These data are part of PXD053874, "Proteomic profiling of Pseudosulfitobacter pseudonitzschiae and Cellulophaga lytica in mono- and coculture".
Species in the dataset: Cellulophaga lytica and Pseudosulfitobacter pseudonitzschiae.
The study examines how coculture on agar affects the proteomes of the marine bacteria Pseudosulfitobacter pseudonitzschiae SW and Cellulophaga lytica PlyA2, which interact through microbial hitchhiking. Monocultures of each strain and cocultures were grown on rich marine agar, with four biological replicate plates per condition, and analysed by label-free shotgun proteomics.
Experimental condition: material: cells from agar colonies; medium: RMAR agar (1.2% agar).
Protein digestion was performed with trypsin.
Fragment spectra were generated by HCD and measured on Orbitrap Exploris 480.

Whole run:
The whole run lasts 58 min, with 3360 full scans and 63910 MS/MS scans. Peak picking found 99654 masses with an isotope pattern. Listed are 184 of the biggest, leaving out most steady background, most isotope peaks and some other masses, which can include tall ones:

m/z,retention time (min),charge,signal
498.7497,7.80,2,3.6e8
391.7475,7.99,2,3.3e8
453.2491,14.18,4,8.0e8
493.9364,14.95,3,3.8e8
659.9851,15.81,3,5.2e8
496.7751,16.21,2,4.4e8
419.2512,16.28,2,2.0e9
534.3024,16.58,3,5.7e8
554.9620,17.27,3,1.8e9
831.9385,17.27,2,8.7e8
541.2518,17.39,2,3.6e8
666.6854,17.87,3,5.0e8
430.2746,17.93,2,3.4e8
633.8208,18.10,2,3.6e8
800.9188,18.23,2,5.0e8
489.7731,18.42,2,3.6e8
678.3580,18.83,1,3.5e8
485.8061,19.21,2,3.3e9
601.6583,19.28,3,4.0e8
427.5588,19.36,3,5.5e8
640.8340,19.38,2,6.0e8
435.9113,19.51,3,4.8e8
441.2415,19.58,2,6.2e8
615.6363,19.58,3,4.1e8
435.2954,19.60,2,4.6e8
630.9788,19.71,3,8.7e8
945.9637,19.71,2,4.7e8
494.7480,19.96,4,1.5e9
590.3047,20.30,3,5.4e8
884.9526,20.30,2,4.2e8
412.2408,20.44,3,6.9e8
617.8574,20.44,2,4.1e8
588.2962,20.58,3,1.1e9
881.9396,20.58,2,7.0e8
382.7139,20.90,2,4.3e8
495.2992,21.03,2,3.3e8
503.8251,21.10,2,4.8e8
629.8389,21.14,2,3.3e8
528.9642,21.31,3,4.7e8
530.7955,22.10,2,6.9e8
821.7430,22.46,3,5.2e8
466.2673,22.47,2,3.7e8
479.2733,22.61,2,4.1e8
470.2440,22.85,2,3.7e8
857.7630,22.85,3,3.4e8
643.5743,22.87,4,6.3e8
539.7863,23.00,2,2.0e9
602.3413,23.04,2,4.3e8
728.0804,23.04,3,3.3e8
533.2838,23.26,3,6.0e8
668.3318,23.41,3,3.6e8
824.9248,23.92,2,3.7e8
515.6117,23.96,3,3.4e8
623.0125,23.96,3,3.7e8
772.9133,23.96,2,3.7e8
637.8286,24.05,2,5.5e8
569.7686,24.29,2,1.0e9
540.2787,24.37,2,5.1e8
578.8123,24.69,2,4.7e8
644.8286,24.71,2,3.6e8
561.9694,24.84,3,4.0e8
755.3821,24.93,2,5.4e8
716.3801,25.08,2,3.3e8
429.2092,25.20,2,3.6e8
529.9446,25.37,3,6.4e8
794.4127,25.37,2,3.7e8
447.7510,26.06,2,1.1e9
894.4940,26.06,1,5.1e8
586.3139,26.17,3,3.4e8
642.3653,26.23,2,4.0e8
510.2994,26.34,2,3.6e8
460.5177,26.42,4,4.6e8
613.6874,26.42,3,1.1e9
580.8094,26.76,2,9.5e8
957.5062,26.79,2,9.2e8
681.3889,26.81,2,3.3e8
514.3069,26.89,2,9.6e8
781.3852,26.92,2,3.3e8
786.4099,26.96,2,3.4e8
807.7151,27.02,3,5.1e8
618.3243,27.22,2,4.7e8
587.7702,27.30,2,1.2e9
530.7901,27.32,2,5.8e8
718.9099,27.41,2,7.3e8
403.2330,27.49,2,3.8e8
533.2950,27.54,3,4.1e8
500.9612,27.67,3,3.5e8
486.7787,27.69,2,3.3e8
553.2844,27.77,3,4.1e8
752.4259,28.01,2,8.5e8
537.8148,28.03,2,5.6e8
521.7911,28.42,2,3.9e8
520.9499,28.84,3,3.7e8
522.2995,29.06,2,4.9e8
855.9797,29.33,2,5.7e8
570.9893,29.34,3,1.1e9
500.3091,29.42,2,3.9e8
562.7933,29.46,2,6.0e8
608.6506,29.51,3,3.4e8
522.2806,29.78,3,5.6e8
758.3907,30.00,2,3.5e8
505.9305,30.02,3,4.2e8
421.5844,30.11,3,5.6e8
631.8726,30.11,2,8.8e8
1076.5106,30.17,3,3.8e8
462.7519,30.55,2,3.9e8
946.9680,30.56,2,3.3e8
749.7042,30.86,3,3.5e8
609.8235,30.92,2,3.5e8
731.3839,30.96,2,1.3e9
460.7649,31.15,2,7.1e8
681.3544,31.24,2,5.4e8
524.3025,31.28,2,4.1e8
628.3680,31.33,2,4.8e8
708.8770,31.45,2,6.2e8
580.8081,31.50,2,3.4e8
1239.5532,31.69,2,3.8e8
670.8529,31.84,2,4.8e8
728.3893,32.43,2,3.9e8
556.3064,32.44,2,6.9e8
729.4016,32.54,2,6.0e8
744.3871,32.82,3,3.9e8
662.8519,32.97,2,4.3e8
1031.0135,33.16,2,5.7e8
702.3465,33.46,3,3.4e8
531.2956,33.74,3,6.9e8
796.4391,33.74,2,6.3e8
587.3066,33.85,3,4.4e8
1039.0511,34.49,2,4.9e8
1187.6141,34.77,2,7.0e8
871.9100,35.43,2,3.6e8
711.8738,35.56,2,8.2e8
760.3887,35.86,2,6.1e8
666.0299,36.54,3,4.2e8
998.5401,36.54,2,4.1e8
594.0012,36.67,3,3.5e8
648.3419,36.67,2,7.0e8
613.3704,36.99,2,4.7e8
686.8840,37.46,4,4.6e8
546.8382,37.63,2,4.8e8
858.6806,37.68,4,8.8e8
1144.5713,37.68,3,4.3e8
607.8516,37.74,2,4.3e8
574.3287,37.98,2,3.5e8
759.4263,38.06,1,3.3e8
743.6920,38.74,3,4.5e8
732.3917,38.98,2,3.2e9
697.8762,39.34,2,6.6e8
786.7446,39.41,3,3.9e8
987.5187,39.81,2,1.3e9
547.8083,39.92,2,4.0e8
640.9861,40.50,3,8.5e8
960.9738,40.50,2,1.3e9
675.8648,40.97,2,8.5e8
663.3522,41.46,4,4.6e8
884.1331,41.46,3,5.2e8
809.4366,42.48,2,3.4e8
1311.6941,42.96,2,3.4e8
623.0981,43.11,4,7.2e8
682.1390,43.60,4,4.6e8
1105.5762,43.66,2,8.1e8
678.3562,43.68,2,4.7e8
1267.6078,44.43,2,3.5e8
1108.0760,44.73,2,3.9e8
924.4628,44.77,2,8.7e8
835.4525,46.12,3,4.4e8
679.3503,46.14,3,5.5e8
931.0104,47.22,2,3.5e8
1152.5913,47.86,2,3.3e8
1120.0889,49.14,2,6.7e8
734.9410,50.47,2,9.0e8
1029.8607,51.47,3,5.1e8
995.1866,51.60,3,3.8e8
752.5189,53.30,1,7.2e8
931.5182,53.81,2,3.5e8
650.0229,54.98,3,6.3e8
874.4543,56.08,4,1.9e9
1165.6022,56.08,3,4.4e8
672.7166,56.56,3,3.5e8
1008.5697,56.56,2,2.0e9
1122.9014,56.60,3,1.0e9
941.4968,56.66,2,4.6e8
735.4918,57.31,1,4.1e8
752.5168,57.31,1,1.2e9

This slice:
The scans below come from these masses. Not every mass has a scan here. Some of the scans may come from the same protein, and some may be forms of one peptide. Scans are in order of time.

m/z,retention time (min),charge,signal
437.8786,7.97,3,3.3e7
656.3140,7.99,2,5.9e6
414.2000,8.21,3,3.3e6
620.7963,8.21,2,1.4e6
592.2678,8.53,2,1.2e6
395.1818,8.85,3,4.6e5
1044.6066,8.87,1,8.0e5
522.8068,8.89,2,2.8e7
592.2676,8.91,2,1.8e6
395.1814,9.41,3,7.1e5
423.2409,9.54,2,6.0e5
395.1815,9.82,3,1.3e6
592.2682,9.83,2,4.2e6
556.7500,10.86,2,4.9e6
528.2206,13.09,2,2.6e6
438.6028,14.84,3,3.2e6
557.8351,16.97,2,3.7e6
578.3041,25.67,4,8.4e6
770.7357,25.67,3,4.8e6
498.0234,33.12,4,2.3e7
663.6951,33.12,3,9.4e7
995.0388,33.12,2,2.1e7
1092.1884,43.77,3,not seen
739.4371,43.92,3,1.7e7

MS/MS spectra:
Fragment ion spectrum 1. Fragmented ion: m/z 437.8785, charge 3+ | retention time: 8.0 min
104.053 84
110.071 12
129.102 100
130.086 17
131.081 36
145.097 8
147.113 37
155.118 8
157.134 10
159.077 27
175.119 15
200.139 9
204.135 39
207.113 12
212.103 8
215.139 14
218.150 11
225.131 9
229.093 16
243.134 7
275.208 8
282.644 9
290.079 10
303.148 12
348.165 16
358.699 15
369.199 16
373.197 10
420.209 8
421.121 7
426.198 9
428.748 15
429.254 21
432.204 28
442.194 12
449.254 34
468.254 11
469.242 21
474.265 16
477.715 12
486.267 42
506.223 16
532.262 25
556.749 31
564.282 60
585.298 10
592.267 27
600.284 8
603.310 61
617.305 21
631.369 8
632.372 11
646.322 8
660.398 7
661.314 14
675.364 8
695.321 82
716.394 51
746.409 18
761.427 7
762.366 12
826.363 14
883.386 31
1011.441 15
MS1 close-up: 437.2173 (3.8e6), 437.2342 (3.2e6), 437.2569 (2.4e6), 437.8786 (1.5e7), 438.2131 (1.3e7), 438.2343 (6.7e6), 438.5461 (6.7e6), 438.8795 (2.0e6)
Sequence: KATGAGMMDC[+71.0371]KK (confidence 90%)
Source protein: Elongation factor Ts (tsf, F0RC27)
Fragment matches: 104.053 [M immonium]; 129.102 [y1-H2O+]; 130.086 [y1-NH3+]; 131.081 [internal TG-CO]; 147.113 [y1+]; 159.077 [internal TG]; 200.139 [b2+]; 225.131 [y3++]; 275.208 [y2+]; 282.644 [y4++]; 290.079 [internal DC[+71.0371]]; 303.148 [internal C[+71.0371]K]; 348.165 [y5++]; 421.121 [internal MDC[+71.0371]]; 432.204 [precursor-NH3+++]; 442.194 [y7++]; 449.254 [y3+]; 468.254 [b6-H2O+]; 469.242 [b6-NH3+]; 477.715 [y8++]; 486.267 [b6+]; 506.223 [y9++]; 556.749 [y10++]; 564.282 [y4+]; 592.267 [y11++]; 600.284 [b7-NH3+]; 617.305 [b7+]; 695.321 [y5+]; 826.363 [y6+]; 883.386 [y7+]; 1011.441 [y9+]

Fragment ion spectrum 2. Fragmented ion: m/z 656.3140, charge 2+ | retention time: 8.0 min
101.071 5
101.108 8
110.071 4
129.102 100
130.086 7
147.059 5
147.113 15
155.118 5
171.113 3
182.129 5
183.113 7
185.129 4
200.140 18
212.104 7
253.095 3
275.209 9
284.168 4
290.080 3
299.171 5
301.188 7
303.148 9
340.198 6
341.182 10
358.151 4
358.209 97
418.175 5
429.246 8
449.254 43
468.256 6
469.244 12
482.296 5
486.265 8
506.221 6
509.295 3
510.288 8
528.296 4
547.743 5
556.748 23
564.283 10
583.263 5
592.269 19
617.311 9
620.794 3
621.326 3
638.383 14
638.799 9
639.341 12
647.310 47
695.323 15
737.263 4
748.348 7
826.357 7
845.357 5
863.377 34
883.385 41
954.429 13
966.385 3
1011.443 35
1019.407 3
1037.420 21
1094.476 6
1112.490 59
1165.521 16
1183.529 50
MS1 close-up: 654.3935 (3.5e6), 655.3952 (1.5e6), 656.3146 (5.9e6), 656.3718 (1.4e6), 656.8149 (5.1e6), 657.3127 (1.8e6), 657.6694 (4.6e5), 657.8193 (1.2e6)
The same neutral mass as scan 1, in a different charge state and at about the same time. Shared peaks include that scan's y4+, y5+, y6+, y7+, y9+, y9++, y10++ and y11++.
Sequence: KATGAGMMDC[+71.0371]KK (confidence 90%)
Source protein: Elongation factor Ts (tsf, F0RC27)
Fragment matches: 101.108 [a1+]; 129.102 [y1-H2O+]; 130.086 [y1-NH3+]; 147.113 [y1+]; 182.129 [b2-H2O+]; 183.113 [b2-NH3+]; 200.140 [b2+]; 275.209 [y2+]; 290.080 [internal DC[+71.0371]]; 301.188 [b3+]; 303.148 [internal C[+71.0371]K]; 340.198 [b4-H2O+]; 341.182 [b4-NH3+]; 358.209 [b4+]; 418.175 [internal DC[+71.0371]K]; 429.246 [b5+]; 449.254 [y3+]; 468.256 [b6-H2O+]; 469.244 [b6-NH3+]; 486.265 [b6+]; 506.221 [y9++]; 547.743 [y10-H2O++]; 556.748 [y10++]; 564.283 [y4+]; 583.263 [b11++]; 592.269 [y11++]; 617.311 [b7+]; 647.310 [precursor-H2O++]; 695.323 [y5+]; 748.348 [b8+]; 826.357 [y6+]; 863.377 [b9+]; 883.385 [y7+]; 954.429 [y8+]; 1011.443 [y9+]; 1019.407 [b10-H2O+]; 1037.420 [b10+]; 1094.476 [y10-H2O+]; 1112.490 [y10+]; 1165.521 [b11+]; 1183.529 [y11+]

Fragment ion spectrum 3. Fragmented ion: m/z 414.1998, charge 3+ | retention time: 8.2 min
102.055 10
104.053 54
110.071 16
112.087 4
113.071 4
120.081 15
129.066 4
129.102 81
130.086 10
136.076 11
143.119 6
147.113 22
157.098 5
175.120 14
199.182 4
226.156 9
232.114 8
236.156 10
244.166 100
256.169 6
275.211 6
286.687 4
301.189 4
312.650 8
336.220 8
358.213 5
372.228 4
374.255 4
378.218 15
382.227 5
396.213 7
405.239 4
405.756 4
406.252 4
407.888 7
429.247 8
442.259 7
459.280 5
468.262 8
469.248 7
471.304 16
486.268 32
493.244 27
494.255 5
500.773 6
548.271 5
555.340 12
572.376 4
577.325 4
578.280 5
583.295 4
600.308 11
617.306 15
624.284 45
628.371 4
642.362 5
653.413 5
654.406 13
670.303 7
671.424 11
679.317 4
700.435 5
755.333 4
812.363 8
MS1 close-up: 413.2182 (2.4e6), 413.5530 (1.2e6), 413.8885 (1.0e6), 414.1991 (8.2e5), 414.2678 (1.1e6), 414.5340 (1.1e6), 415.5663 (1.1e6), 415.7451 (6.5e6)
Relative to scan 2, this peptide measures about 71.04 Da lighter. The peaks in common include scan 2's b3+, b4+, b5+, b6+, b7+, y1+ and y2+. Moved by the same mass: that scan's y3+ to 378.218, y4+ to 493.244, y5+ to 624.284, y6+ to 755.333.
Sequence: KATGAGMMDCKK (confidence 90%)
Source protein: Elongation factor Ts (tsf, F0RC27)
Fragment matches: 104.053 [M immonium]; 129.102 [y1-H2O+]; 130.086 [y1-NH3+]; 147.113 [y1+]; 275.211 [y2+]; 301.189 [b3+]; 312.650 [y5++]; 358.213 [b4+]; 378.218 [y3+]; 429.247 [b5+]; 468.262 [b6-H2O+]; 469.248 [b6-NH3+]; 486.268 [b6+]; 493.244 [y4+]; 617.306 [b7+]; 624.284 [y5+]; 755.333 [y6+]

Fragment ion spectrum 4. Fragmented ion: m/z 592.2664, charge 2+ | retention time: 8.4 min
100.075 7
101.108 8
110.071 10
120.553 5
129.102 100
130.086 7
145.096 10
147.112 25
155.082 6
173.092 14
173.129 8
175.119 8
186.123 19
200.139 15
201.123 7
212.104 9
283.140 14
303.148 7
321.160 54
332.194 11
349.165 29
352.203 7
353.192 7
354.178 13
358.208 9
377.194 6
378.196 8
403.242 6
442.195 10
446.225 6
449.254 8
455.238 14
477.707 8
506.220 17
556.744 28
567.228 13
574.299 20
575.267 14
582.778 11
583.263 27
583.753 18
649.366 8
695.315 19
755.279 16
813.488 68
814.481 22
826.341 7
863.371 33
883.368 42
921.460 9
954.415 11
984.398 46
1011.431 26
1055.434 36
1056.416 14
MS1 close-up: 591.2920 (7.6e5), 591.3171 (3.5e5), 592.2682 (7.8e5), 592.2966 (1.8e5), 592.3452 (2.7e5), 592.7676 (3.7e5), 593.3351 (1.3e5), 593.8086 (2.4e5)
Compared with scan 2, the neutral mass is about 128.10 Da lighter. The peaks in common include scan 2's b2+, b4+, b9+ and y1+. Moved by the same mass: scan 2's y3+ to 321.160 (y2+ here), y5+ to 567.228 (y4+ here), y7+ to 755.279 (y6+ here), y10+ to 984.398 (y9+ here), y11+ to 1055.434 (y10+ here).
Sequence: KATGAGMMDC[+71.0371]K (confidence 90%)
Source protein: Elongation factor Ts (tsf, F0RC27)
Fragment matches: 101.108 [a1+]; 129.102 [y1-H2O+]; 130.086 [y1-NH3+]; 147.112 [y1+]; 200.139 [b2+]; 303.148 [y2-H2O+]; 321.160 [y2+]; 358.208 [b4+]; 567.228 [y4+]; 583.263 [precursor-H2O++]; 583.753 [precursor-NH3++]; 755.279 [y6+]; 863.371 [b9+]; 984.398 [y9+]; 1055.434 [y10+]

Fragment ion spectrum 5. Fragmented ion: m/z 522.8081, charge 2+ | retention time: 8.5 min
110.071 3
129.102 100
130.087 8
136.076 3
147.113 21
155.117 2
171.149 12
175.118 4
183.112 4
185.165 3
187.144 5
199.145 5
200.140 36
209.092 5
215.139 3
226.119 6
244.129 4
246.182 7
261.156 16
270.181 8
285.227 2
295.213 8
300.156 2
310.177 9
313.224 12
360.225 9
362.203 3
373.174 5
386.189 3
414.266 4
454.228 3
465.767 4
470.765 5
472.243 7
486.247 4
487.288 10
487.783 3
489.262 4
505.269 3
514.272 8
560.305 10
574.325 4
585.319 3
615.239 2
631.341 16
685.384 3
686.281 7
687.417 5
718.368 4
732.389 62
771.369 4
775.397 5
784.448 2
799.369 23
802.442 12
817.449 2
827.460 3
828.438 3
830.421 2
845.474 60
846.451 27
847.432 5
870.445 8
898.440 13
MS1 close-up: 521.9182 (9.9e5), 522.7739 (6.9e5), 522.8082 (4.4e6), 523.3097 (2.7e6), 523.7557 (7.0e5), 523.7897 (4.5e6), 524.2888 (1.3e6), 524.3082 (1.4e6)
Sequence: AKITAAEVNK (confidence 99%)
Source protein: Elongation factor Ts (tsf, F0RC27)
Fragment matches: 129.102 [y1-H2O+]; 130.087 [y1-NH3+]; 147.113 [y1+]; 183.112 [b2-NH3+]; 187.144 [internal IT-CO]; 200.140 [b2+]; 215.139 [internal IT]; 244.129 [y2-NH3+]; 261.156 [y2+]; 285.227 [a3+]; 295.213 [b3-H2O+]; 300.156 [internal AEV]; 313.224 [b3+]; 360.225 [y3+]; 373.174 [internal TAAE]; 472.243 [y4-NH3+]; 487.288 [y9++]; 489.262 [y4+]; 560.305 [y5+]; 631.341 [y6+]; 685.384 [b7+]; 732.389 [y7+]; 827.460 [y8-H2O+]; 845.474 [y8+]

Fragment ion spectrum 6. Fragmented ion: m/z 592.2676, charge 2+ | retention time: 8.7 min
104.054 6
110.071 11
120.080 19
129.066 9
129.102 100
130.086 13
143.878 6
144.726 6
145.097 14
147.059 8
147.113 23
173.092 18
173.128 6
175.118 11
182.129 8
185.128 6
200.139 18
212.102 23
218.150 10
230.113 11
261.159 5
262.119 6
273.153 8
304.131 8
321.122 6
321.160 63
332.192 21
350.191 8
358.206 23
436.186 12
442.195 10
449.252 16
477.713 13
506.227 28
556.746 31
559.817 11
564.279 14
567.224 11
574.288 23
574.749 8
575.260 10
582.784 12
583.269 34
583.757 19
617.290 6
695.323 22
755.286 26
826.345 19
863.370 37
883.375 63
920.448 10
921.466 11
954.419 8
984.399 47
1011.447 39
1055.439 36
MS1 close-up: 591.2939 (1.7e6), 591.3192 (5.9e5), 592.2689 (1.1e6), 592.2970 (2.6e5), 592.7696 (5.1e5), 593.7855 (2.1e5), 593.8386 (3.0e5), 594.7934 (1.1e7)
Same precursor as scan 4 and at about the same time. Shared peaks include that scan's b4+, b9+, y1+, y2+, y4+, y6+, y9+ and y10+.
Sequence: KATGAGMMDC[+71.0371]K (confidence 90%)
Source protein: Elongation factor Ts (tsf, F0RC27)
Fragment matches: 104.054 [M immonium]; 129.102 [y1-H2O+]; 130.086 [y1-NH3+]; 147.113 [y1+]; 182.129 [b2-H2O+]; 200.139 [b2+]; 212.102 [internal ATG-H2O]; 230.113 [internal ATG]; 304.131 [y2-NH3+]; 321.160 [y2+]; 358.206 [b4+]; 436.186 [y3+]; 567.224 [y4+]; 583.269 [precursor-H2O++]; 583.757 [precursor-NH3++]; 755.286 [y6+]; 863.370 [b9+]; 984.399 [y9+]; 1055.439 [y10+]

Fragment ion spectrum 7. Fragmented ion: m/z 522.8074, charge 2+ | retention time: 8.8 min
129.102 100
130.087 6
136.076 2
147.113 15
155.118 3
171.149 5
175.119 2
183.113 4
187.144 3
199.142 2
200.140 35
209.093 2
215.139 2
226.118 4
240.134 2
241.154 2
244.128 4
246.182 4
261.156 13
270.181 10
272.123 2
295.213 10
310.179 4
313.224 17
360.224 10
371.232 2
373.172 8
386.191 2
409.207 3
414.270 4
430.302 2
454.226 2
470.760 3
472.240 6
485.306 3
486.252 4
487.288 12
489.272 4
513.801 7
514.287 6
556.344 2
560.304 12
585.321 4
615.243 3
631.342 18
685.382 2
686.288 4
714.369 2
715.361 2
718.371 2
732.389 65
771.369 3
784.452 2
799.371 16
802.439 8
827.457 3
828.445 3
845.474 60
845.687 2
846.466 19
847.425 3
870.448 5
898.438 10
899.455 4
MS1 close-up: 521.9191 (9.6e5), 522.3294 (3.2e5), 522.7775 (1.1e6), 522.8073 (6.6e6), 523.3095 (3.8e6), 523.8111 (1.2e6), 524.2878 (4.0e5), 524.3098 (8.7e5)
The same precursor as scan 5 and at about the same time. Shared peaks include that scan's y2+, y3+, y4+, y5+, y6+, y7+, y8+ and y9++.
Sequence: AKITAAEVNK (confidence 99%)
Source protein: Elongation factor Ts (tsf, F0RC27)
Fragment matches: 129.102 [y1-H2O+]; 130.087 [y1-NH3+]; 147.113 [y1+]; 183.113 [b2-NH3+]; 187.144 [internal IT-CO]; 200.140 [b2+]; 215.139 [internal IT]; 244.128 [y2-NH3+]; 261.156 [y2+]; 272.123 [internal AAE]; 295.213 [b3-H2O+]; 313.224 [b3+]; 360.224 [y3+]; 373.172 [internal TAAE]; 414.270 [b4+]; 472.240 [y4-NH3+]; 485.306 [b5+]; 487.288 [y9++]; 489.272 [y4+]; 513.801 [precursor-H2O++]; 556.344 [b6+]; 560.304 [y5+]; 631.342 [y6+]; 685.382 [b7+]; 715.361 [y7-NH3+]; 732.389 [y7+]; 784.452 [b8+]; 827.457 [y8-H2O+]; 828.445 [y8-NH3+]; 845.474 [y8+]

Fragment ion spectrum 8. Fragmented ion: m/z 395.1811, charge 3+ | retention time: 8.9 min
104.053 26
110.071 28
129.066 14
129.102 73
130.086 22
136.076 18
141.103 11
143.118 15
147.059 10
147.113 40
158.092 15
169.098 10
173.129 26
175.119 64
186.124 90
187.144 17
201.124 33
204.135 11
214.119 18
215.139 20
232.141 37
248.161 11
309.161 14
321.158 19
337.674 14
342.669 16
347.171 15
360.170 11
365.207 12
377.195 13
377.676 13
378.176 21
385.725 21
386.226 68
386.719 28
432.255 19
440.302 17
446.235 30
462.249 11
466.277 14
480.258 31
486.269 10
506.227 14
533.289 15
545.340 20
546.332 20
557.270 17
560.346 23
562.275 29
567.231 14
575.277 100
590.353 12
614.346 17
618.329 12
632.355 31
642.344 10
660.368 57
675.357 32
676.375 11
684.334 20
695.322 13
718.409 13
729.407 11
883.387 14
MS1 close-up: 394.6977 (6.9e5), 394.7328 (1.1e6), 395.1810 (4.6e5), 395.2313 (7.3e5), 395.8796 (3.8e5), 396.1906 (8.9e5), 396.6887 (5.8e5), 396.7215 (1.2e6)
The same neutral mass as scan 6, in a different charge state and at about the same time. Recurring here: scan 6's y1+, y2+ and y4+.
Sequence: KATGAGMMDC[+71.0371]K (confidence 90%)
Source protein: Elongation factor Ts (tsf, F0RC27)
Fragment matches: 104.053 [M immonium]; 129.102 [y1-H2O+]; 130.086 [y1-NH3+]; 147.113 [y1+]; 309.161 [b7++]; 321.158 [y2+]; 486.269 [b6+]; 567.231 [y4+]

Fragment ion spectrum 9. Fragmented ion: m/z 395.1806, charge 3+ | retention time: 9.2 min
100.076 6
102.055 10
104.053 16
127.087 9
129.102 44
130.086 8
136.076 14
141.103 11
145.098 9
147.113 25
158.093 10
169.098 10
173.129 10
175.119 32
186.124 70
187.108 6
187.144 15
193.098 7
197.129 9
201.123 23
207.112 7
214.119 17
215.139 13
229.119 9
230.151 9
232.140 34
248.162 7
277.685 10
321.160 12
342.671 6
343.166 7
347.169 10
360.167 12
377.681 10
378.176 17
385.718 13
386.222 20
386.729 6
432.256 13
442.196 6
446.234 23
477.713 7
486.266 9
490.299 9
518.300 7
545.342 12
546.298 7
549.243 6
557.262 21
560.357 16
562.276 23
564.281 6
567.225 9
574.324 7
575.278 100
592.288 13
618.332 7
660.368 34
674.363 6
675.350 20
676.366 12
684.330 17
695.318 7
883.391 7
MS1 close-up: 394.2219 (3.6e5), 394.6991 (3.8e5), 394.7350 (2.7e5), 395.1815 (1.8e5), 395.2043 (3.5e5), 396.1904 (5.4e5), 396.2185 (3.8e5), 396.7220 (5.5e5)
Against scan 2, this peptide measures about 128.09 Da lighter. Recurring here: that scan's y1+, y4+, y5+ and y7+.
Sequence: ATGAGMMDC[+71.0371]KK (confidence 80%)
Source protein: Elongation factor Ts (tsf, F0RC27), if the peptide is right
Fragment matches: 104.053 [M immonium]; 129.102 [y1-H2O+]; 130.086 [y1-NH3+]; 145.098 [a2+]; 147.113 [y1+]; 442.196 [y7++]; 477.713 [y8++]; 564.281 [y4+]; 695.318 [y5+]; 883.391 [y7+]

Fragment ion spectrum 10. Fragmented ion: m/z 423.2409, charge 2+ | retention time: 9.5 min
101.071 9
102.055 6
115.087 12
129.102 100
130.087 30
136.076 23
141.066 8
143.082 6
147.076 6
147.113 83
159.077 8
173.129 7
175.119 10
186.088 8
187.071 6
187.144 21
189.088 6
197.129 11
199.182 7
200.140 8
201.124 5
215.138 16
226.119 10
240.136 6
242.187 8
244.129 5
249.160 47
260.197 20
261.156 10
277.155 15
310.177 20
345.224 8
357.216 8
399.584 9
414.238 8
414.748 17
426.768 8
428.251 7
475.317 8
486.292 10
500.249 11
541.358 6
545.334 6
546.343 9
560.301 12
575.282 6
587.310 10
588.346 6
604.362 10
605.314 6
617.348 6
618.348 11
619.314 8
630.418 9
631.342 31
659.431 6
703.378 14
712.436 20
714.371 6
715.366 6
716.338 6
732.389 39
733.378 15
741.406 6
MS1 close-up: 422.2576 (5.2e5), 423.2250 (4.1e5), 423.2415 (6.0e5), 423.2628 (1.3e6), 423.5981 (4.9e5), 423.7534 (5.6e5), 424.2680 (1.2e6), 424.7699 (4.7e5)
Compared with scan 7, the neutral mass is about 199.13 Da lighter. Shared peaks include that scan's y1+, y2+, y5+, y6+ and y7+. Shifted by that mass: scan 7's b4+ to 215.138 (b2+ here), b6+ to 357.216 (b4+ here).
Sequence: ITAAEVNK (confidence 95%)
Source protein: Elongation factor Ts (tsf, F0RC27)
Fragment matches: 102.055 [E immonium]; 129.102 [y1-H2O+]; 130.087 [y1-NH3+]; 147.113 [y1+]; 187.144 [a2+]; 197.129 [b2-H2O+]; 215.138 [b2+]; 244.129 [y2-NH3+]; 261.156 [y2+]; 357.216 [b4+]; 414.238 [precursor-H2O++]; 560.301 [y5+]; 631.342 [y6+]; 715.366 [y7-NH3+]; 732.389 [y7+]

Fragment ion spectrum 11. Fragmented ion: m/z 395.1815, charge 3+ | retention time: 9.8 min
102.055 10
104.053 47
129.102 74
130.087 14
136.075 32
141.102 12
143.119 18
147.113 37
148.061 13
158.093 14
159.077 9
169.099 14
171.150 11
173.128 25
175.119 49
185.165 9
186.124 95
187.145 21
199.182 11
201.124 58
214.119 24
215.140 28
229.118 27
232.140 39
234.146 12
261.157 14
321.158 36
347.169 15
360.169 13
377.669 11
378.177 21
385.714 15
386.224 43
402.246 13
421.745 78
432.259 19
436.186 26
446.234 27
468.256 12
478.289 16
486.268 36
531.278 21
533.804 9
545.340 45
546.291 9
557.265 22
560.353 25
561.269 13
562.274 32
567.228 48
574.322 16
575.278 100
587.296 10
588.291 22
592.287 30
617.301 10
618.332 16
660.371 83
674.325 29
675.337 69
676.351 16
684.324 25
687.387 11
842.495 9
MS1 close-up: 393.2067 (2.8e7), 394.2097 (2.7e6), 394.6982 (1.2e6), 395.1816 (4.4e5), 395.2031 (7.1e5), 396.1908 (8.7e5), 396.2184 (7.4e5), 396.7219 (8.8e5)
Same precursor as scan 8. Recurring here: that scan's b6+, y1+, y2+ and y4+.
Sequence: KATGAGMMDC[+71.0371]K (confidence 90%)
Source protein: Elongation factor Ts (tsf, F0RC27)
Fragment matches: 104.053 [M immonium]; 129.102 [y1-H2O+]; 130.087 [y1-NH3+]; 147.113 [y1+]; 321.158 [y2+]; 436.186 [y3+]; 468.256 [b6-H2O+]; 486.268 [b6+]; 567.228 [y4+]; 617.301 [b7+]

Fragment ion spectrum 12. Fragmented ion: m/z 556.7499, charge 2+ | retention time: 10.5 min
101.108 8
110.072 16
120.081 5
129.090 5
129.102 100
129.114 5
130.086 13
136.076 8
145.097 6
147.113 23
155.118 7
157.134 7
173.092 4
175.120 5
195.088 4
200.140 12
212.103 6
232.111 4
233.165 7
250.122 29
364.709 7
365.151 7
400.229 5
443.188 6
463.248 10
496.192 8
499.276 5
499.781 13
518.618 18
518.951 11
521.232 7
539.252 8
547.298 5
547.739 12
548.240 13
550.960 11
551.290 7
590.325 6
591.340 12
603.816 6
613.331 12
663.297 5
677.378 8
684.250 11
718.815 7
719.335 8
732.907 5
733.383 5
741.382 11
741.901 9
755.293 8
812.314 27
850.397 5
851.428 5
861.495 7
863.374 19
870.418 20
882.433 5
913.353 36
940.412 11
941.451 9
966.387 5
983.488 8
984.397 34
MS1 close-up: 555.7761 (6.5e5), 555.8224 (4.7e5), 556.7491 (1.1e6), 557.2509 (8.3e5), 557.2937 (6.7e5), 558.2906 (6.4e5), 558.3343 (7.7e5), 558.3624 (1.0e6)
Relative to scan 4, this peptide measures about 71.03 Da lighter. Shared peaks include scan 4's b2+, b9+ and y1+. Moved by the same mass: that scan's y2+ to 250.122, y4+ to 496.192, y6+ to 684.250, y9+ to 913.353, y10+ to 984.397.
Sequence: KATGAGMMDCK (confidence 90%)
Source protein: Elongation factor Ts (tsf, F0RC27)
Fragment matches: 101.108 [a1+]; 129.102 [y1-H2O+]; 130.086 [y1-NH3+]; 147.113 [y1+]; 200.140 [b2+]; 232.111 [y2-H2O+]; 250.122 [y2+]; 365.151 [y3+]; 496.192 [y4+]; 547.739 [precursor-H2O++]; 548.240 [precursor-NH3++]; 684.250 [y6+]; 755.293 [y7+]; 812.314 [y8+]; 863.374 [b9+]; 913.353 [y9+]; 966.387 [b10+]; 984.397 [y10+]

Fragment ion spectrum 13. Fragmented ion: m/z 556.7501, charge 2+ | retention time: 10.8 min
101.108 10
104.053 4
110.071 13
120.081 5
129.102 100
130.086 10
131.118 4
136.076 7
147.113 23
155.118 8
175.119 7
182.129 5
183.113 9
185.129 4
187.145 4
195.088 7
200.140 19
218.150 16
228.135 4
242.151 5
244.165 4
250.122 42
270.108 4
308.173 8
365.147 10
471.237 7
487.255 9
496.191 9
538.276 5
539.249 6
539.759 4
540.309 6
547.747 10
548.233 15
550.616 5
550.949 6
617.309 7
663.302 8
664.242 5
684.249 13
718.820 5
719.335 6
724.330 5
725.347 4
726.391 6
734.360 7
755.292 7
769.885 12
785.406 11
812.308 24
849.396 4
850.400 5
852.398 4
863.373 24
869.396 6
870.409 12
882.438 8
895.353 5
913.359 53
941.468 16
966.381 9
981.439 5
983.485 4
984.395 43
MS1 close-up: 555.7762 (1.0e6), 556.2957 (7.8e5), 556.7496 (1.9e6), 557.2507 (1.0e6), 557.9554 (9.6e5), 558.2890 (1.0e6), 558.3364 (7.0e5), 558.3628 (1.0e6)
The same precursor as scan 12 and at about the same time. Shared peaks include scan 12's y2+, y3+, y4+, y6+, y7+, y8+, y9+ and y10+.
Sequence: KATGAGMMDCK (confidence 90%)
Source protein: Elongation factor Ts (tsf, F0RC27)
Fragment matches: 101.108 [a1+]; 104.053 [M immonium]; 129.102 [y1-H2O+]; 130.086 [y1-NH3+]; 147.113 [y1+]; 182.129 [b2-H2O+]; 183.113 [b2-NH3+]; 200.140 [b2+]; 250.122 [y2+]; 365.147 [y3+]; 496.191 [y4+]; 547.747 [precursor-H2O++]; 548.233 [precursor-NH3++]; 617.309 [b7+]; 684.249 [y6+]; 755.292 [y7+]; 812.308 [y8+]; 863.373 [b9+]; 895.353 [y9-H2O+]; 913.359 [y9+]; 966.381 [b10+]; 984.395 [y10+]

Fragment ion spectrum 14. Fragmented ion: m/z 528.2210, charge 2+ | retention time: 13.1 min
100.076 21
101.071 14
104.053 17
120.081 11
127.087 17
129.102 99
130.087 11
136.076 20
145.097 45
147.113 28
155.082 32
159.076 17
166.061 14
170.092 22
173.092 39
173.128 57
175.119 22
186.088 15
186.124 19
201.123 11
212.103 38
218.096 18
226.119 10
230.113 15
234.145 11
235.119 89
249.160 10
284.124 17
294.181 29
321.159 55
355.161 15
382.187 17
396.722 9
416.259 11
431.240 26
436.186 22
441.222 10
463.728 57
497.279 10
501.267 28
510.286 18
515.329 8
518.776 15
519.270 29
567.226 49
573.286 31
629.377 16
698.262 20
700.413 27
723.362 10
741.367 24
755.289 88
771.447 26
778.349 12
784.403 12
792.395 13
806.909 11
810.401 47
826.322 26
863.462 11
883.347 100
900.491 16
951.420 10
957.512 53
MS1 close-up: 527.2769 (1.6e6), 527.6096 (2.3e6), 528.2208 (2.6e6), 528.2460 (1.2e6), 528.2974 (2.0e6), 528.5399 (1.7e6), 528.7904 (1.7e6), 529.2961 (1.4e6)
Compared with scan 4, this peptide measures about 128.09 Da lighter. Recurring here: that scan's y1+, y2+, y4+ and y6+. Moved by the same mass: that scan's b4+ to 230.113 (b3+ here).
Sequence: ATGAGMMDC[+71.0371]K (confidence 90%)
Source protein: Elongation factor Ts (tsf, F0RC27)
Fragment matches: 104.053 [M immonium]; 129.102 [y1-H2O+]; 130.087 [y1-NH3+]; 145.097 [a2+]; 147.113 [y1+]; 155.082 [b2-H2O+]; 173.092 [b2+]; 186.088 [internal GAG]; 212.103 [b3-H2O+]; 230.113 [b3+]; 321.159 [y2+]; 436.186 [y3+]; 567.226 [y4+]; 698.262 [y5+]; 755.289 [y6+]; 826.322 [y7+]; 883.347 [y8+]

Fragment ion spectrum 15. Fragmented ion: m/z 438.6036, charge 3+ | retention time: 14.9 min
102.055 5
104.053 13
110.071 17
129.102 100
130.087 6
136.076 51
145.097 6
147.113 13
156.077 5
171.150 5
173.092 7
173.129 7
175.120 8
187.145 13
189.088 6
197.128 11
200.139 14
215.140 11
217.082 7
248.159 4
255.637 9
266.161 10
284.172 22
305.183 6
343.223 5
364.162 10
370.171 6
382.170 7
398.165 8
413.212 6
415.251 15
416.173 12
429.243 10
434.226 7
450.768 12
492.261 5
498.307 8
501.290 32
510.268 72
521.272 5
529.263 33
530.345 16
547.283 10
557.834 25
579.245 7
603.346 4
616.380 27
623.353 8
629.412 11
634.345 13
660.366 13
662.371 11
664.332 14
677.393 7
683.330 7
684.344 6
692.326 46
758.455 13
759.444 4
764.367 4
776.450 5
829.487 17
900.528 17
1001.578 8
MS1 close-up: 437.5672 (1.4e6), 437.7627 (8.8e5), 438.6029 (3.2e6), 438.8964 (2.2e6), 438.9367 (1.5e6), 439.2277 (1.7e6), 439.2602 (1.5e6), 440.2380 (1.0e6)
Relative to scan 5, the neutral mass is about 269.19 Da heavier. Shared peaks include scan 5's b2+. Shifted by that mass: scan 5's y2+ to 530.345 (y4+ here), y3+ to 629.412 (y5+ here), y4+ to 758.455 (y6+ here), y5+ to 829.487 (y7+ here), y6+ to 900.528 (y8+ here).
Sequence: AKITAAEVNKLR (confidence 99%)
Source protein: Elongation factor Ts (tsf, F0RC27)
Fragment matches: 102.055 [E immonium]; 175.120 [y1+]; 200.139 [b2+]; 415.251 [y7++]; 450.768 [y8++]; 501.290 [y9++]; 530.345 [y4+]; 557.834 [y10++]; 629.412 [y5+]; 758.455 [y6+]; 829.487 [y7+]; 900.528 [y8+]; 1001.578 [y9+]
Likely interfering peptide: KGDDIYIPEHK (3+), giving 147.113 [y1+]; 284.172 [y2+]; 510.268 [y4+]; 529.263 [b5+]; 623.353 [y5+]; 692.326 [b6+]

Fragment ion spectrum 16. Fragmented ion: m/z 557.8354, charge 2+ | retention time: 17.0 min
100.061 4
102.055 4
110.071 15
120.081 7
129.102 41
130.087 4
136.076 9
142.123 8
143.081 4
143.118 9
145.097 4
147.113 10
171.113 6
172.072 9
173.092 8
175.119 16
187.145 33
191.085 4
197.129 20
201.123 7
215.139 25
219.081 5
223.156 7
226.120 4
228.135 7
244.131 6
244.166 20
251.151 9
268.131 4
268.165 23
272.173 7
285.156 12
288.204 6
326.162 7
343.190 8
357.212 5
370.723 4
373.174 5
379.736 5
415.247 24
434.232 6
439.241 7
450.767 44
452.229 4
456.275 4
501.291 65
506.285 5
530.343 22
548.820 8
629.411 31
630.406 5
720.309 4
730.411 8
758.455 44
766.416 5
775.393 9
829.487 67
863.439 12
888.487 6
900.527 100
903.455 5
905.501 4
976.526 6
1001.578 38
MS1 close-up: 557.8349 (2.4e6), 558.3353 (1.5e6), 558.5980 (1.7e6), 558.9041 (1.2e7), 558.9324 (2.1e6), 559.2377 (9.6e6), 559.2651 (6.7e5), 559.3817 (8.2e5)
Against scan 15, this peptide measures about 199.13 Da lighter. Shared peaks include that scan's y5+, y6+, y7+, y7++, y8+, y8++, y9+ and y9++.
Sequence: ITAAEVNKLR (confidence 99%)
Source protein: Elongation factor Ts (tsf, F0RC27)
Fragment matches: 102.055 [E immonium]; 143.081 [internal AA]; 145.097 [internal TA-CO]; 173.092 [internal TA]; 175.119 [y1+]; 187.145 [a2+]; 197.129 [b2-H2O+]; 215.139 [b2+]; 226.120 [internal TAA-H2O]; 244.131 [internal TAA]; 268.165 [b3-H2O+]; 288.204 [y2+]; 357.212 [b4+]; 370.723 [y6-H2O++]; 373.174 [internal TAAE]; 379.736 [y6++]; 415.247 [y7++]; 450.767 [y8++]; 501.291 [y9++]; 530.343 [y4+]; 548.820 [precursor-H2O++]; 629.411 [y5+]; 758.455 [y6+]; 829.487 [y7+]; 900.527 [y8+]; 1001.578 [y9+]

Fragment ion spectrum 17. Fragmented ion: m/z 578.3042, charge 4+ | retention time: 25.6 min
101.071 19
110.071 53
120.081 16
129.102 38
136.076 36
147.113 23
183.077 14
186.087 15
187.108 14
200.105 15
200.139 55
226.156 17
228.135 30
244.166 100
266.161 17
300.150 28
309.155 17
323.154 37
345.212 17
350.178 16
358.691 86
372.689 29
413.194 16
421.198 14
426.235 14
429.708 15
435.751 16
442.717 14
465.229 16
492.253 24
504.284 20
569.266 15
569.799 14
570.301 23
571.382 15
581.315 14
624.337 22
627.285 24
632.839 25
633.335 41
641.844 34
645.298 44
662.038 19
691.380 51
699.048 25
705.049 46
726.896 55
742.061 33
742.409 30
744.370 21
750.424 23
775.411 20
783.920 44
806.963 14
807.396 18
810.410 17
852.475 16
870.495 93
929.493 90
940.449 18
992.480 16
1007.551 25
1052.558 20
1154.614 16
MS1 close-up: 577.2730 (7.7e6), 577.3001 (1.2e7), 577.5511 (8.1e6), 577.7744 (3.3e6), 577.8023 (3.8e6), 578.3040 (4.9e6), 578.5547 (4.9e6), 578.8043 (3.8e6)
Sequence: HKTYDVNAVQFHPESVLTPK (confidence 99%)
Source protein: Glutamine amidotransferase of anthranilate synthase (Celly_0545, F0RA51)
Fragment matches: 101.071 [Q immonium]; 110.071 [H immonium]; 120.081 [F immonium]; 129.102 [y1-H2O+]; 136.076 [Y immonium]; 147.113 [y1+]; 186.087 [internal NA]; 187.108 [internal SV]; 200.139 [internal VQ-CO]; 226.156 [y2-H2O+]; 228.135 [internal VQ]; 244.166 [y2+]; 266.161 [b2+]; 323.154 [b5++]; 345.212 [y3+]; 350.178 [b3-NH3+]; 372.689 [b6++]; 413.194 [internal QFH]; 421.198 [b7-NH3++]; 429.708 [b7++]; 435.751 [y8++]; 465.229 [b8++]; 504.284 [y9++]; 627.285 [b5-H2O+]; 632.839 [y11-H2O++]; 633.335 [y11-NH3++]; 641.844 [y11++]; 645.298 [b5+]; 691.380 [y12++]; 726.896 [y13++]; 744.370 [b6+]; 775.411 [y14-NH3++]; 783.920 [y14++]; 852.475 [y8-H2O+]; 870.495 [y8+]; 1007.551 [y9+]; 1154.614 [y10+]

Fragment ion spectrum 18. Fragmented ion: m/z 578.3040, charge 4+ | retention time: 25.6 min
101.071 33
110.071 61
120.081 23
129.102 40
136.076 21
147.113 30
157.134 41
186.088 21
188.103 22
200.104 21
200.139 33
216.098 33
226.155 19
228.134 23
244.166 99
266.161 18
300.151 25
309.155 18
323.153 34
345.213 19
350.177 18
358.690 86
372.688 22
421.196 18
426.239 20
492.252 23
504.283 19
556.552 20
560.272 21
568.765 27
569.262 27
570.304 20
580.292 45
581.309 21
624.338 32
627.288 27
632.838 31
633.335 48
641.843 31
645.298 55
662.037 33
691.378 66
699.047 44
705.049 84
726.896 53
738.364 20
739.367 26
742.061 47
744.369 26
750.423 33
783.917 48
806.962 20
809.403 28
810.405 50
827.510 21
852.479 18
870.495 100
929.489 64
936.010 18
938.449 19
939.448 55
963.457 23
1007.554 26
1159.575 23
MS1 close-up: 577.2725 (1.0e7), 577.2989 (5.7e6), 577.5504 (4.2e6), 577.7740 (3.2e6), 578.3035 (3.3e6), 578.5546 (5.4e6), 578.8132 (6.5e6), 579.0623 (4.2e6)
Same precursor as scan 17 and at about the same time. Shared peaks include that scan's y3+, y8+, y9+, y9++, y11++, y12++, y13++ and y14++.
Sequence: HKTYDVNAVQFHPESVLTPK (confidence 99%)
Source protein: Glutamine amidotransferase of anthranilate synthase (Celly_0545, F0RA51)
Fragment matches: 101.071 [Q immonium]; 110.071 [H immonium]; 120.081 [F immonium]; 129.102 [y1-H2O+]; 136.076 [Y immonium]; 147.113 [y1+]; 186.088 [internal NA]; 200.139 [internal VQ-CO]; 226.155 [y2-H2O+]; 228.134 [internal VQ]; 244.166 [y2+]; 266.161 [b2+]; 323.153 [b5++]; 345.213 [y3+]; 372.688 [b6++]; 421.196 [b7-NH3++]; 504.283 [y9++]; 627.288 [b5-H2O+]; 632.838 [y11-H2O++]; 633.335 [y11-NH3++]; 641.843 [y11++]; 645.298 [b5+]; 691.378 [y12++]; 726.896 [y13++]; 744.369 [b6+]; 783.917 [y14++]; 852.479 [y8-H2O+]; 870.495 [y8+]; 1007.554 [y9+]

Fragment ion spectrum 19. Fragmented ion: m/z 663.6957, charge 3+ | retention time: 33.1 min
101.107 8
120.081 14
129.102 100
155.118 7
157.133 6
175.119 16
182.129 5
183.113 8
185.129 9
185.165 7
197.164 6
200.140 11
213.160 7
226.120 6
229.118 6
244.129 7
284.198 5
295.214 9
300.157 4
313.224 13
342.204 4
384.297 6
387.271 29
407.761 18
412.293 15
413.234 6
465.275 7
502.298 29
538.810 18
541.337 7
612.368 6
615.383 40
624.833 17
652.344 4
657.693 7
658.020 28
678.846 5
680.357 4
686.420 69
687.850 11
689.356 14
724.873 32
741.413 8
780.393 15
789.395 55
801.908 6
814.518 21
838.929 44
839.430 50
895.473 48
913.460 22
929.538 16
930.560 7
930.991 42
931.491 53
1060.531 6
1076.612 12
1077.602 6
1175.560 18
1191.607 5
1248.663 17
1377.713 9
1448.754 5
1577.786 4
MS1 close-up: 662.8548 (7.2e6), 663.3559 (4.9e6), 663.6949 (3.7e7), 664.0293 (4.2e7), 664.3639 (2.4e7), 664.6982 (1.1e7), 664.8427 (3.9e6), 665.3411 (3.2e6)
Sequence: KALVEAEGDFDKAIDVLR (confidence 99%)
Source protein: Elongation factor Ts (tsf, F0RC27)
Fragment matches: 101.107 [a1+]; 120.081 [F immonium]; 157.133 [internal AL-CO]; 175.119 [y1+]; 182.129 [b2-H2O+]; 183.113 [b2-NH3+]; 185.129 [internal AL]; 185.165 [internal LV-CO]; 200.140 [b2+]; 213.160 [internal LV]; 229.118 [internal VE]; 244.129 [internal DK]; 284.198 [internal ALV]; 295.214 [b3-H2O+]; 300.157 [internal VEA]; 313.224 [b3+]; 342.204 [internal LVE]; 384.297 [a4+]; 387.271 [y3+]; 407.761 [y7++]; 412.293 [b4+]; 465.275 [y8++]; 502.298 [y4+]; 538.810 [y9++]; 541.337 [b5+]; 612.368 [b6+]; 615.383 [y5+]; 624.833 [y11++]; 657.693 [precursor-H2O+++]; 658.020 [precursor-NH3+++]; 678.846 [b13-H2O++]; 680.357 [y12-H2O++]; 686.420 [y6+]; 687.850 [b13++]; 689.356 [y12++]; 724.873 [y13++]; 741.413 [b7+]; 780.393 [y14-H2O++]; 789.395 [y14++]; 801.908 [b15++]; 814.518 [y7+]; 838.929 [y15++]; 839.430 [y15++ M+1]; 895.473 [y16++]; 913.460 [b9+]; 929.538 [y8+]; 930.991 [y17++]; 931.491 [y17++ M+1]; 1060.531 [b10+]; 1076.612 [y9+]; 1175.560 [b11+]; 1248.663 [y11+]; 1377.713 [y12+]; 1448.754 [y13+]; 1577.786 [y14+]

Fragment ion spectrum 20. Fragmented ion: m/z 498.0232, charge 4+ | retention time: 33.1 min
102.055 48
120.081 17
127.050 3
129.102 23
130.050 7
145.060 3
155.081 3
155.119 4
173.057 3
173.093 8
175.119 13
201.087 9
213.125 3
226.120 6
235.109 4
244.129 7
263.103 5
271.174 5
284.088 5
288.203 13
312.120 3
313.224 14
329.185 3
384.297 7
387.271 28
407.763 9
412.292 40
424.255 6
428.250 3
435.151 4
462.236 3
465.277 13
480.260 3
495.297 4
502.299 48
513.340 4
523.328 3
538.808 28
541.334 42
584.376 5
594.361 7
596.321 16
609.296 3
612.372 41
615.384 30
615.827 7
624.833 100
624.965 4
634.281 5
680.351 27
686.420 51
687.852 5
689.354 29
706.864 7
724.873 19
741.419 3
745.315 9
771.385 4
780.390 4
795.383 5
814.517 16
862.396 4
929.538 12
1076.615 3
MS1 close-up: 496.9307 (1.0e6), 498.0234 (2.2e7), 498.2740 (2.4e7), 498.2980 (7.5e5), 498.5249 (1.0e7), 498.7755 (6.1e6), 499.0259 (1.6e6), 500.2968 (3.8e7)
The same neutral mass as scan 19, at another charge and at about the same time. Recurring here: that scan's y7++, y8+, y8++, y9+, y9++, y11++, y12++ and y13++.
Sequence: KALVEAEGDFDKAIDVLR (confidence 99%)
Source protein: Elongation factor Ts (tsf, F0RC27)
Fragment matches: 102.055 [E immonium]; 120.081 [F immonium]; 145.060 [internal GD-CO]; 173.057 [internal GD]; 173.093 [internal EA-CO]; 175.119 [y1+]; 201.087 [internal EA]; 235.109 [internal DF-CO]; 244.129 [internal DK]; 263.103 [internal DF]; 271.174 [b5++]; 288.203 [y2+]; 313.224 [b3+]; 384.297 [a4+]; 387.271 [y3+]; 407.763 [y7++]; 412.292 [b4+]; 428.250 [internal DKAI]; 435.151 [internal GDFD]; 462.236 [internal FDKA]; 465.277 [y8++]; 502.299 [y4+]; 513.340 [a5+]; 523.328 [b5-H2O+]; 538.808 [y9++]; 541.334 [b5+]; 584.376 [a6+]; 594.361 [b6-H2O+]; 596.321 [y10++]; 612.372 [b6+]; 615.384 [y5+]; 615.827 [y11-H2O++]; 624.833 [y11++]; 680.351 [y12-H2O++]; 686.420 [y6+]; 687.852 [b13++]; 689.354 [y12++]; 724.873 [y13++]; 741.419 [b7+]; 780.390 [y14-H2O++]; 814.517 [y7+]; 929.538 [y8+]; 1076.615 [y9+]

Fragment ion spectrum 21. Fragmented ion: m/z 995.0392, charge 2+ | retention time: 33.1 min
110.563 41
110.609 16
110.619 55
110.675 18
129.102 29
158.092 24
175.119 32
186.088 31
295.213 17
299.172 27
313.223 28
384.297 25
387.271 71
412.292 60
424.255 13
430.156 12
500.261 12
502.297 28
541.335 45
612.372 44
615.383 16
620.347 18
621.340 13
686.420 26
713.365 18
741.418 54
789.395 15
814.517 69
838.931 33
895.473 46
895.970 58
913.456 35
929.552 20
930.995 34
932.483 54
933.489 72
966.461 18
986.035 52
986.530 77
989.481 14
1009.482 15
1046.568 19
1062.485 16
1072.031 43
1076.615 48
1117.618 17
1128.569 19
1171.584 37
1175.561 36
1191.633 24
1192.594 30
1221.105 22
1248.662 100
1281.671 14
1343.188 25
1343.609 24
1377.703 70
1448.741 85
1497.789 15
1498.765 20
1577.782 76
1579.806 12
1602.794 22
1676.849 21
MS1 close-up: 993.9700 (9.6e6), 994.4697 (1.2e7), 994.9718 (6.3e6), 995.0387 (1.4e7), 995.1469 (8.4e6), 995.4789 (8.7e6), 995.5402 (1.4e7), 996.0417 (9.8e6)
Same neutral mass as scan 20, at another charge and at about the same time. Recurring here: that scan's y1+, y3+, y4+, y5+, y6+, y7+, y8+ and y9+.
Sequence: KALVEAEGDFDKAIDVLR (confidence 99%)
Source protein: Elongation factor Ts (tsf, F0RC27)
Fragment matches: 158.092 [y1-NH3+]; 175.119 [y1+]; 295.213 [b3-H2O+]; 313.223 [b3+]; 384.297 [a4+]; 387.271 [y3+]; 412.292 [b4+]; 502.297 [y4+]; 541.335 [b5+]; 612.372 [b6+]; 615.383 [y5+]; 686.420 [y6+]; 741.418 [b7+]; 789.395 [y14++]; 814.517 [y7+]; 838.931 [y15++]; 895.473 [y16++]; 895.970 [y16++ M+1]; 913.456 [b9+]; 929.552 [y8+]; 930.995 [y17++]; 986.035 [precursor-H2O++]; 986.530 [precursor-NH3++]; 1076.615 [y9+]; 1175.561 [b11+]; 1191.633 [y10+]; 1248.662 [y11+]; 1377.703 [y12+]; 1448.741 [y13+]; 1577.782 [y14+]; 1602.794 [b15+]; 1676.849 [y15+]

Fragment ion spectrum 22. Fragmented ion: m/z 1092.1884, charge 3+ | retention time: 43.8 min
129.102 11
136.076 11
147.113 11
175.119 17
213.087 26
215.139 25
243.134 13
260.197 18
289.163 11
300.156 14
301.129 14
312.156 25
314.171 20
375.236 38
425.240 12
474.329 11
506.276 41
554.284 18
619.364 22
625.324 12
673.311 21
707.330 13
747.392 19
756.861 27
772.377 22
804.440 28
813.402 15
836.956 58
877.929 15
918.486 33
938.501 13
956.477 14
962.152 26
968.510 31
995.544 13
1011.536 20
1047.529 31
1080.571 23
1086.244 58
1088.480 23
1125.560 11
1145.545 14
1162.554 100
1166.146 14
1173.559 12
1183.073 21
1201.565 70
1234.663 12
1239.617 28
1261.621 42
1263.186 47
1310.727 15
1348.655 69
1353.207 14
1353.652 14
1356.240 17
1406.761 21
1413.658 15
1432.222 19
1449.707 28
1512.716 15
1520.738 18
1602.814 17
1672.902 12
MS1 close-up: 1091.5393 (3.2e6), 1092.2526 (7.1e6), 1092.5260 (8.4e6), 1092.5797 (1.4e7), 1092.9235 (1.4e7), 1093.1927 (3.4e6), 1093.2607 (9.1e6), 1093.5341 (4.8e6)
Sequence: YHSWVVNSDLPDVLEATSVDENGQIMSLR (confidence 90%)
Source protein: Glutamine amidotransferase of anthranilate synthase (Celly_0545, F0RA51)
Fragment matches: 136.076 [Y immonium]; 175.119 [y1+]; 213.087 [internal PD]; 301.129 [b2+]; 312.156 [internal PDV]; 314.171 [internal LEA]; 375.236 [y3+]; 425.240 [internal LPDV]; 506.276 [y4+]; 554.284 [internal PDVLE]; 619.364 [y5+]; 625.324 [internal PDVLEA]; 673.311 [b5+]; 707.330 [b12++]; 756.861 [b13++]; 772.377 [b6+]; 804.440 [y7+]; 813.402 [b14++]; 877.929 [b15++]; 918.486 [y8+]; 1047.529 [y9+]; 1088.480 [b9+]; 1162.554 [y10+]; 1201.565 [b10+]; 1261.621 [y11+]; 1348.655 [y12+]; 1413.658 [b12+]; 1449.707 [y13+]; 1512.716 [b13+]; 1520.738 [y14+]
Likely interfering peptide: EIGYTSVGHDIIFGLPHQTLQHVEETILK (3+), giving 147.113 [y1+]; 243.134 [b2+]; 260.197 [y2+]; 300.156 [b3+]; 474.329 [y4+]; 1310.727 [y11+]; 1602.814 [b15+]; 1672.902 [y14+]

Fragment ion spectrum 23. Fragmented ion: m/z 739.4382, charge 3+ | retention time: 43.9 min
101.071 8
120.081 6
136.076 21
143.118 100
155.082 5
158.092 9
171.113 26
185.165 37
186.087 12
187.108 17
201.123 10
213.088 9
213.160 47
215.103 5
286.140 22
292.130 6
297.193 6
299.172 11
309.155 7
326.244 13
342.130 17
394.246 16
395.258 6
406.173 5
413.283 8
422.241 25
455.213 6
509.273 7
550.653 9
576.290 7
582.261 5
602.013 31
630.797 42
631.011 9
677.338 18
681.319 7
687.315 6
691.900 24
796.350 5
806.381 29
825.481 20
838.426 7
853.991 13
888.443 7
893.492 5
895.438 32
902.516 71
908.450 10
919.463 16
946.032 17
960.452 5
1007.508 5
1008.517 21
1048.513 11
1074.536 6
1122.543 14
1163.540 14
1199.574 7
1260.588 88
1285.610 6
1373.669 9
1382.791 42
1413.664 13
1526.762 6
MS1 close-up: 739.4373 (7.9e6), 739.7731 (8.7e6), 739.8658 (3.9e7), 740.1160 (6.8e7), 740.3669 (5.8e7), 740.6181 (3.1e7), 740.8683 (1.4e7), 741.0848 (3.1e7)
Sequence: IVLSPGPGIPDEAGLLKDIIAK (confidence 90%)
Source protein: Glutamine amidotransferase of anthranilate synthase (Celly_0545, F0RA51)
Fragment matches: 185.165 [a2+]; 201.123 [y2-NH3+]; 213.160 [b2+]; 309.155 [internal PGPG]; 326.244 [b3+]; 342.130 [internal PDE]; 422.241 [internal PGPGI]; 455.213 [internal IPDE]; 691.900 [y13++]; 825.481 [y16++]; 853.991 [y17++]; 902.516 [y18++]; 946.032 [y19++]; 1382.791 [y13+]

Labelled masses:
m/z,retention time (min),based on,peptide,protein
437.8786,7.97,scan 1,KATGAGMMDC[+71.0371]KK,tsf
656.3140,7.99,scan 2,KATGAGMMDC[+71.0371]KK,tsf
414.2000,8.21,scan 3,KATGAGMMDCKK,tsf
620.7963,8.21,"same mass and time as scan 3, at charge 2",KATGAGMMDCKK,tsf
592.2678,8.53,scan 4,KATGAGMMDC[+71.0371]K,tsf
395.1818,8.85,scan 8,KATGAGMMDC[+71.0371]K,tsf
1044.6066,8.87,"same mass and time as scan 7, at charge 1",AKITAAEVNK,tsf
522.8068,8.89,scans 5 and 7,AKITAAEVNK,tsf
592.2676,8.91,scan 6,KATGAGMMDC[+71.0371]K,tsf
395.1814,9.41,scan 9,ATGAGMMDC[+71.0371]KK (uncertain),"tsf, if the peptide is right"
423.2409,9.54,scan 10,ITAAEVNK,tsf
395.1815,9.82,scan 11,KATGAGMMDC[+71.0371]K,tsf
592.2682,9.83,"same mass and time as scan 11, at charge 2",KATGAGMMDC[+71.0371]K,tsf
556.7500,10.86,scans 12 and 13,KATGAGMMDCK,tsf
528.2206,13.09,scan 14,ATGAGMMDC[+71.0371]K,tsf
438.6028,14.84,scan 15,AKITAAEVNKLR,tsf
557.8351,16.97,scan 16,ITAAEVNKLR,tsf
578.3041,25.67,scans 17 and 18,HKTYDVNAVQFHPESVLTPK,Glutamine amidotransferase of anthranilate synthase (F0RA51)
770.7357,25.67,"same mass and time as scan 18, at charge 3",HKTYDVNAVQFHPESVLTPK,Glutamine amidotransferase of anthranilate synthase (F0RA51)
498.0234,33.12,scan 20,KALVEAEGDFDKAIDVLR,tsf
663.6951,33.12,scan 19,KALVEAEGDFDKAIDVLR,tsf
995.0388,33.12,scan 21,KALVEAEGDFDKAIDVLR,tsf
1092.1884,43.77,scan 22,YHSWVVNSDLPDVLEATSVDENGQIMSLR,Glutamine amidotransferase of anthranilate synthase (F0RA51)
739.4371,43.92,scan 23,IVLSPGPGIPDEAGLLKDIIAK,Glutamine amidotransferase of anthranilate synthase (F0RA51)

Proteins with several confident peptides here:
- Scans 1, 2, 3, 4, 5, 6, 7, 8, 10, 11, 12, 13, 14, 15, 16, 19, 20 and 21: 8 peptides of Elongation factor Ts (tsf, F0RC27). These scans cover residues 2-42 of its 321 residues. Scan 9 may belong here too.
- Scans 17, 18, 22 and 23: 3 peptides of Glutamine amidotransferase of anthranilate synthase (Celly_0545, F0RA51). These scans cover residues 47-68 and 128-176 of its 187 residues.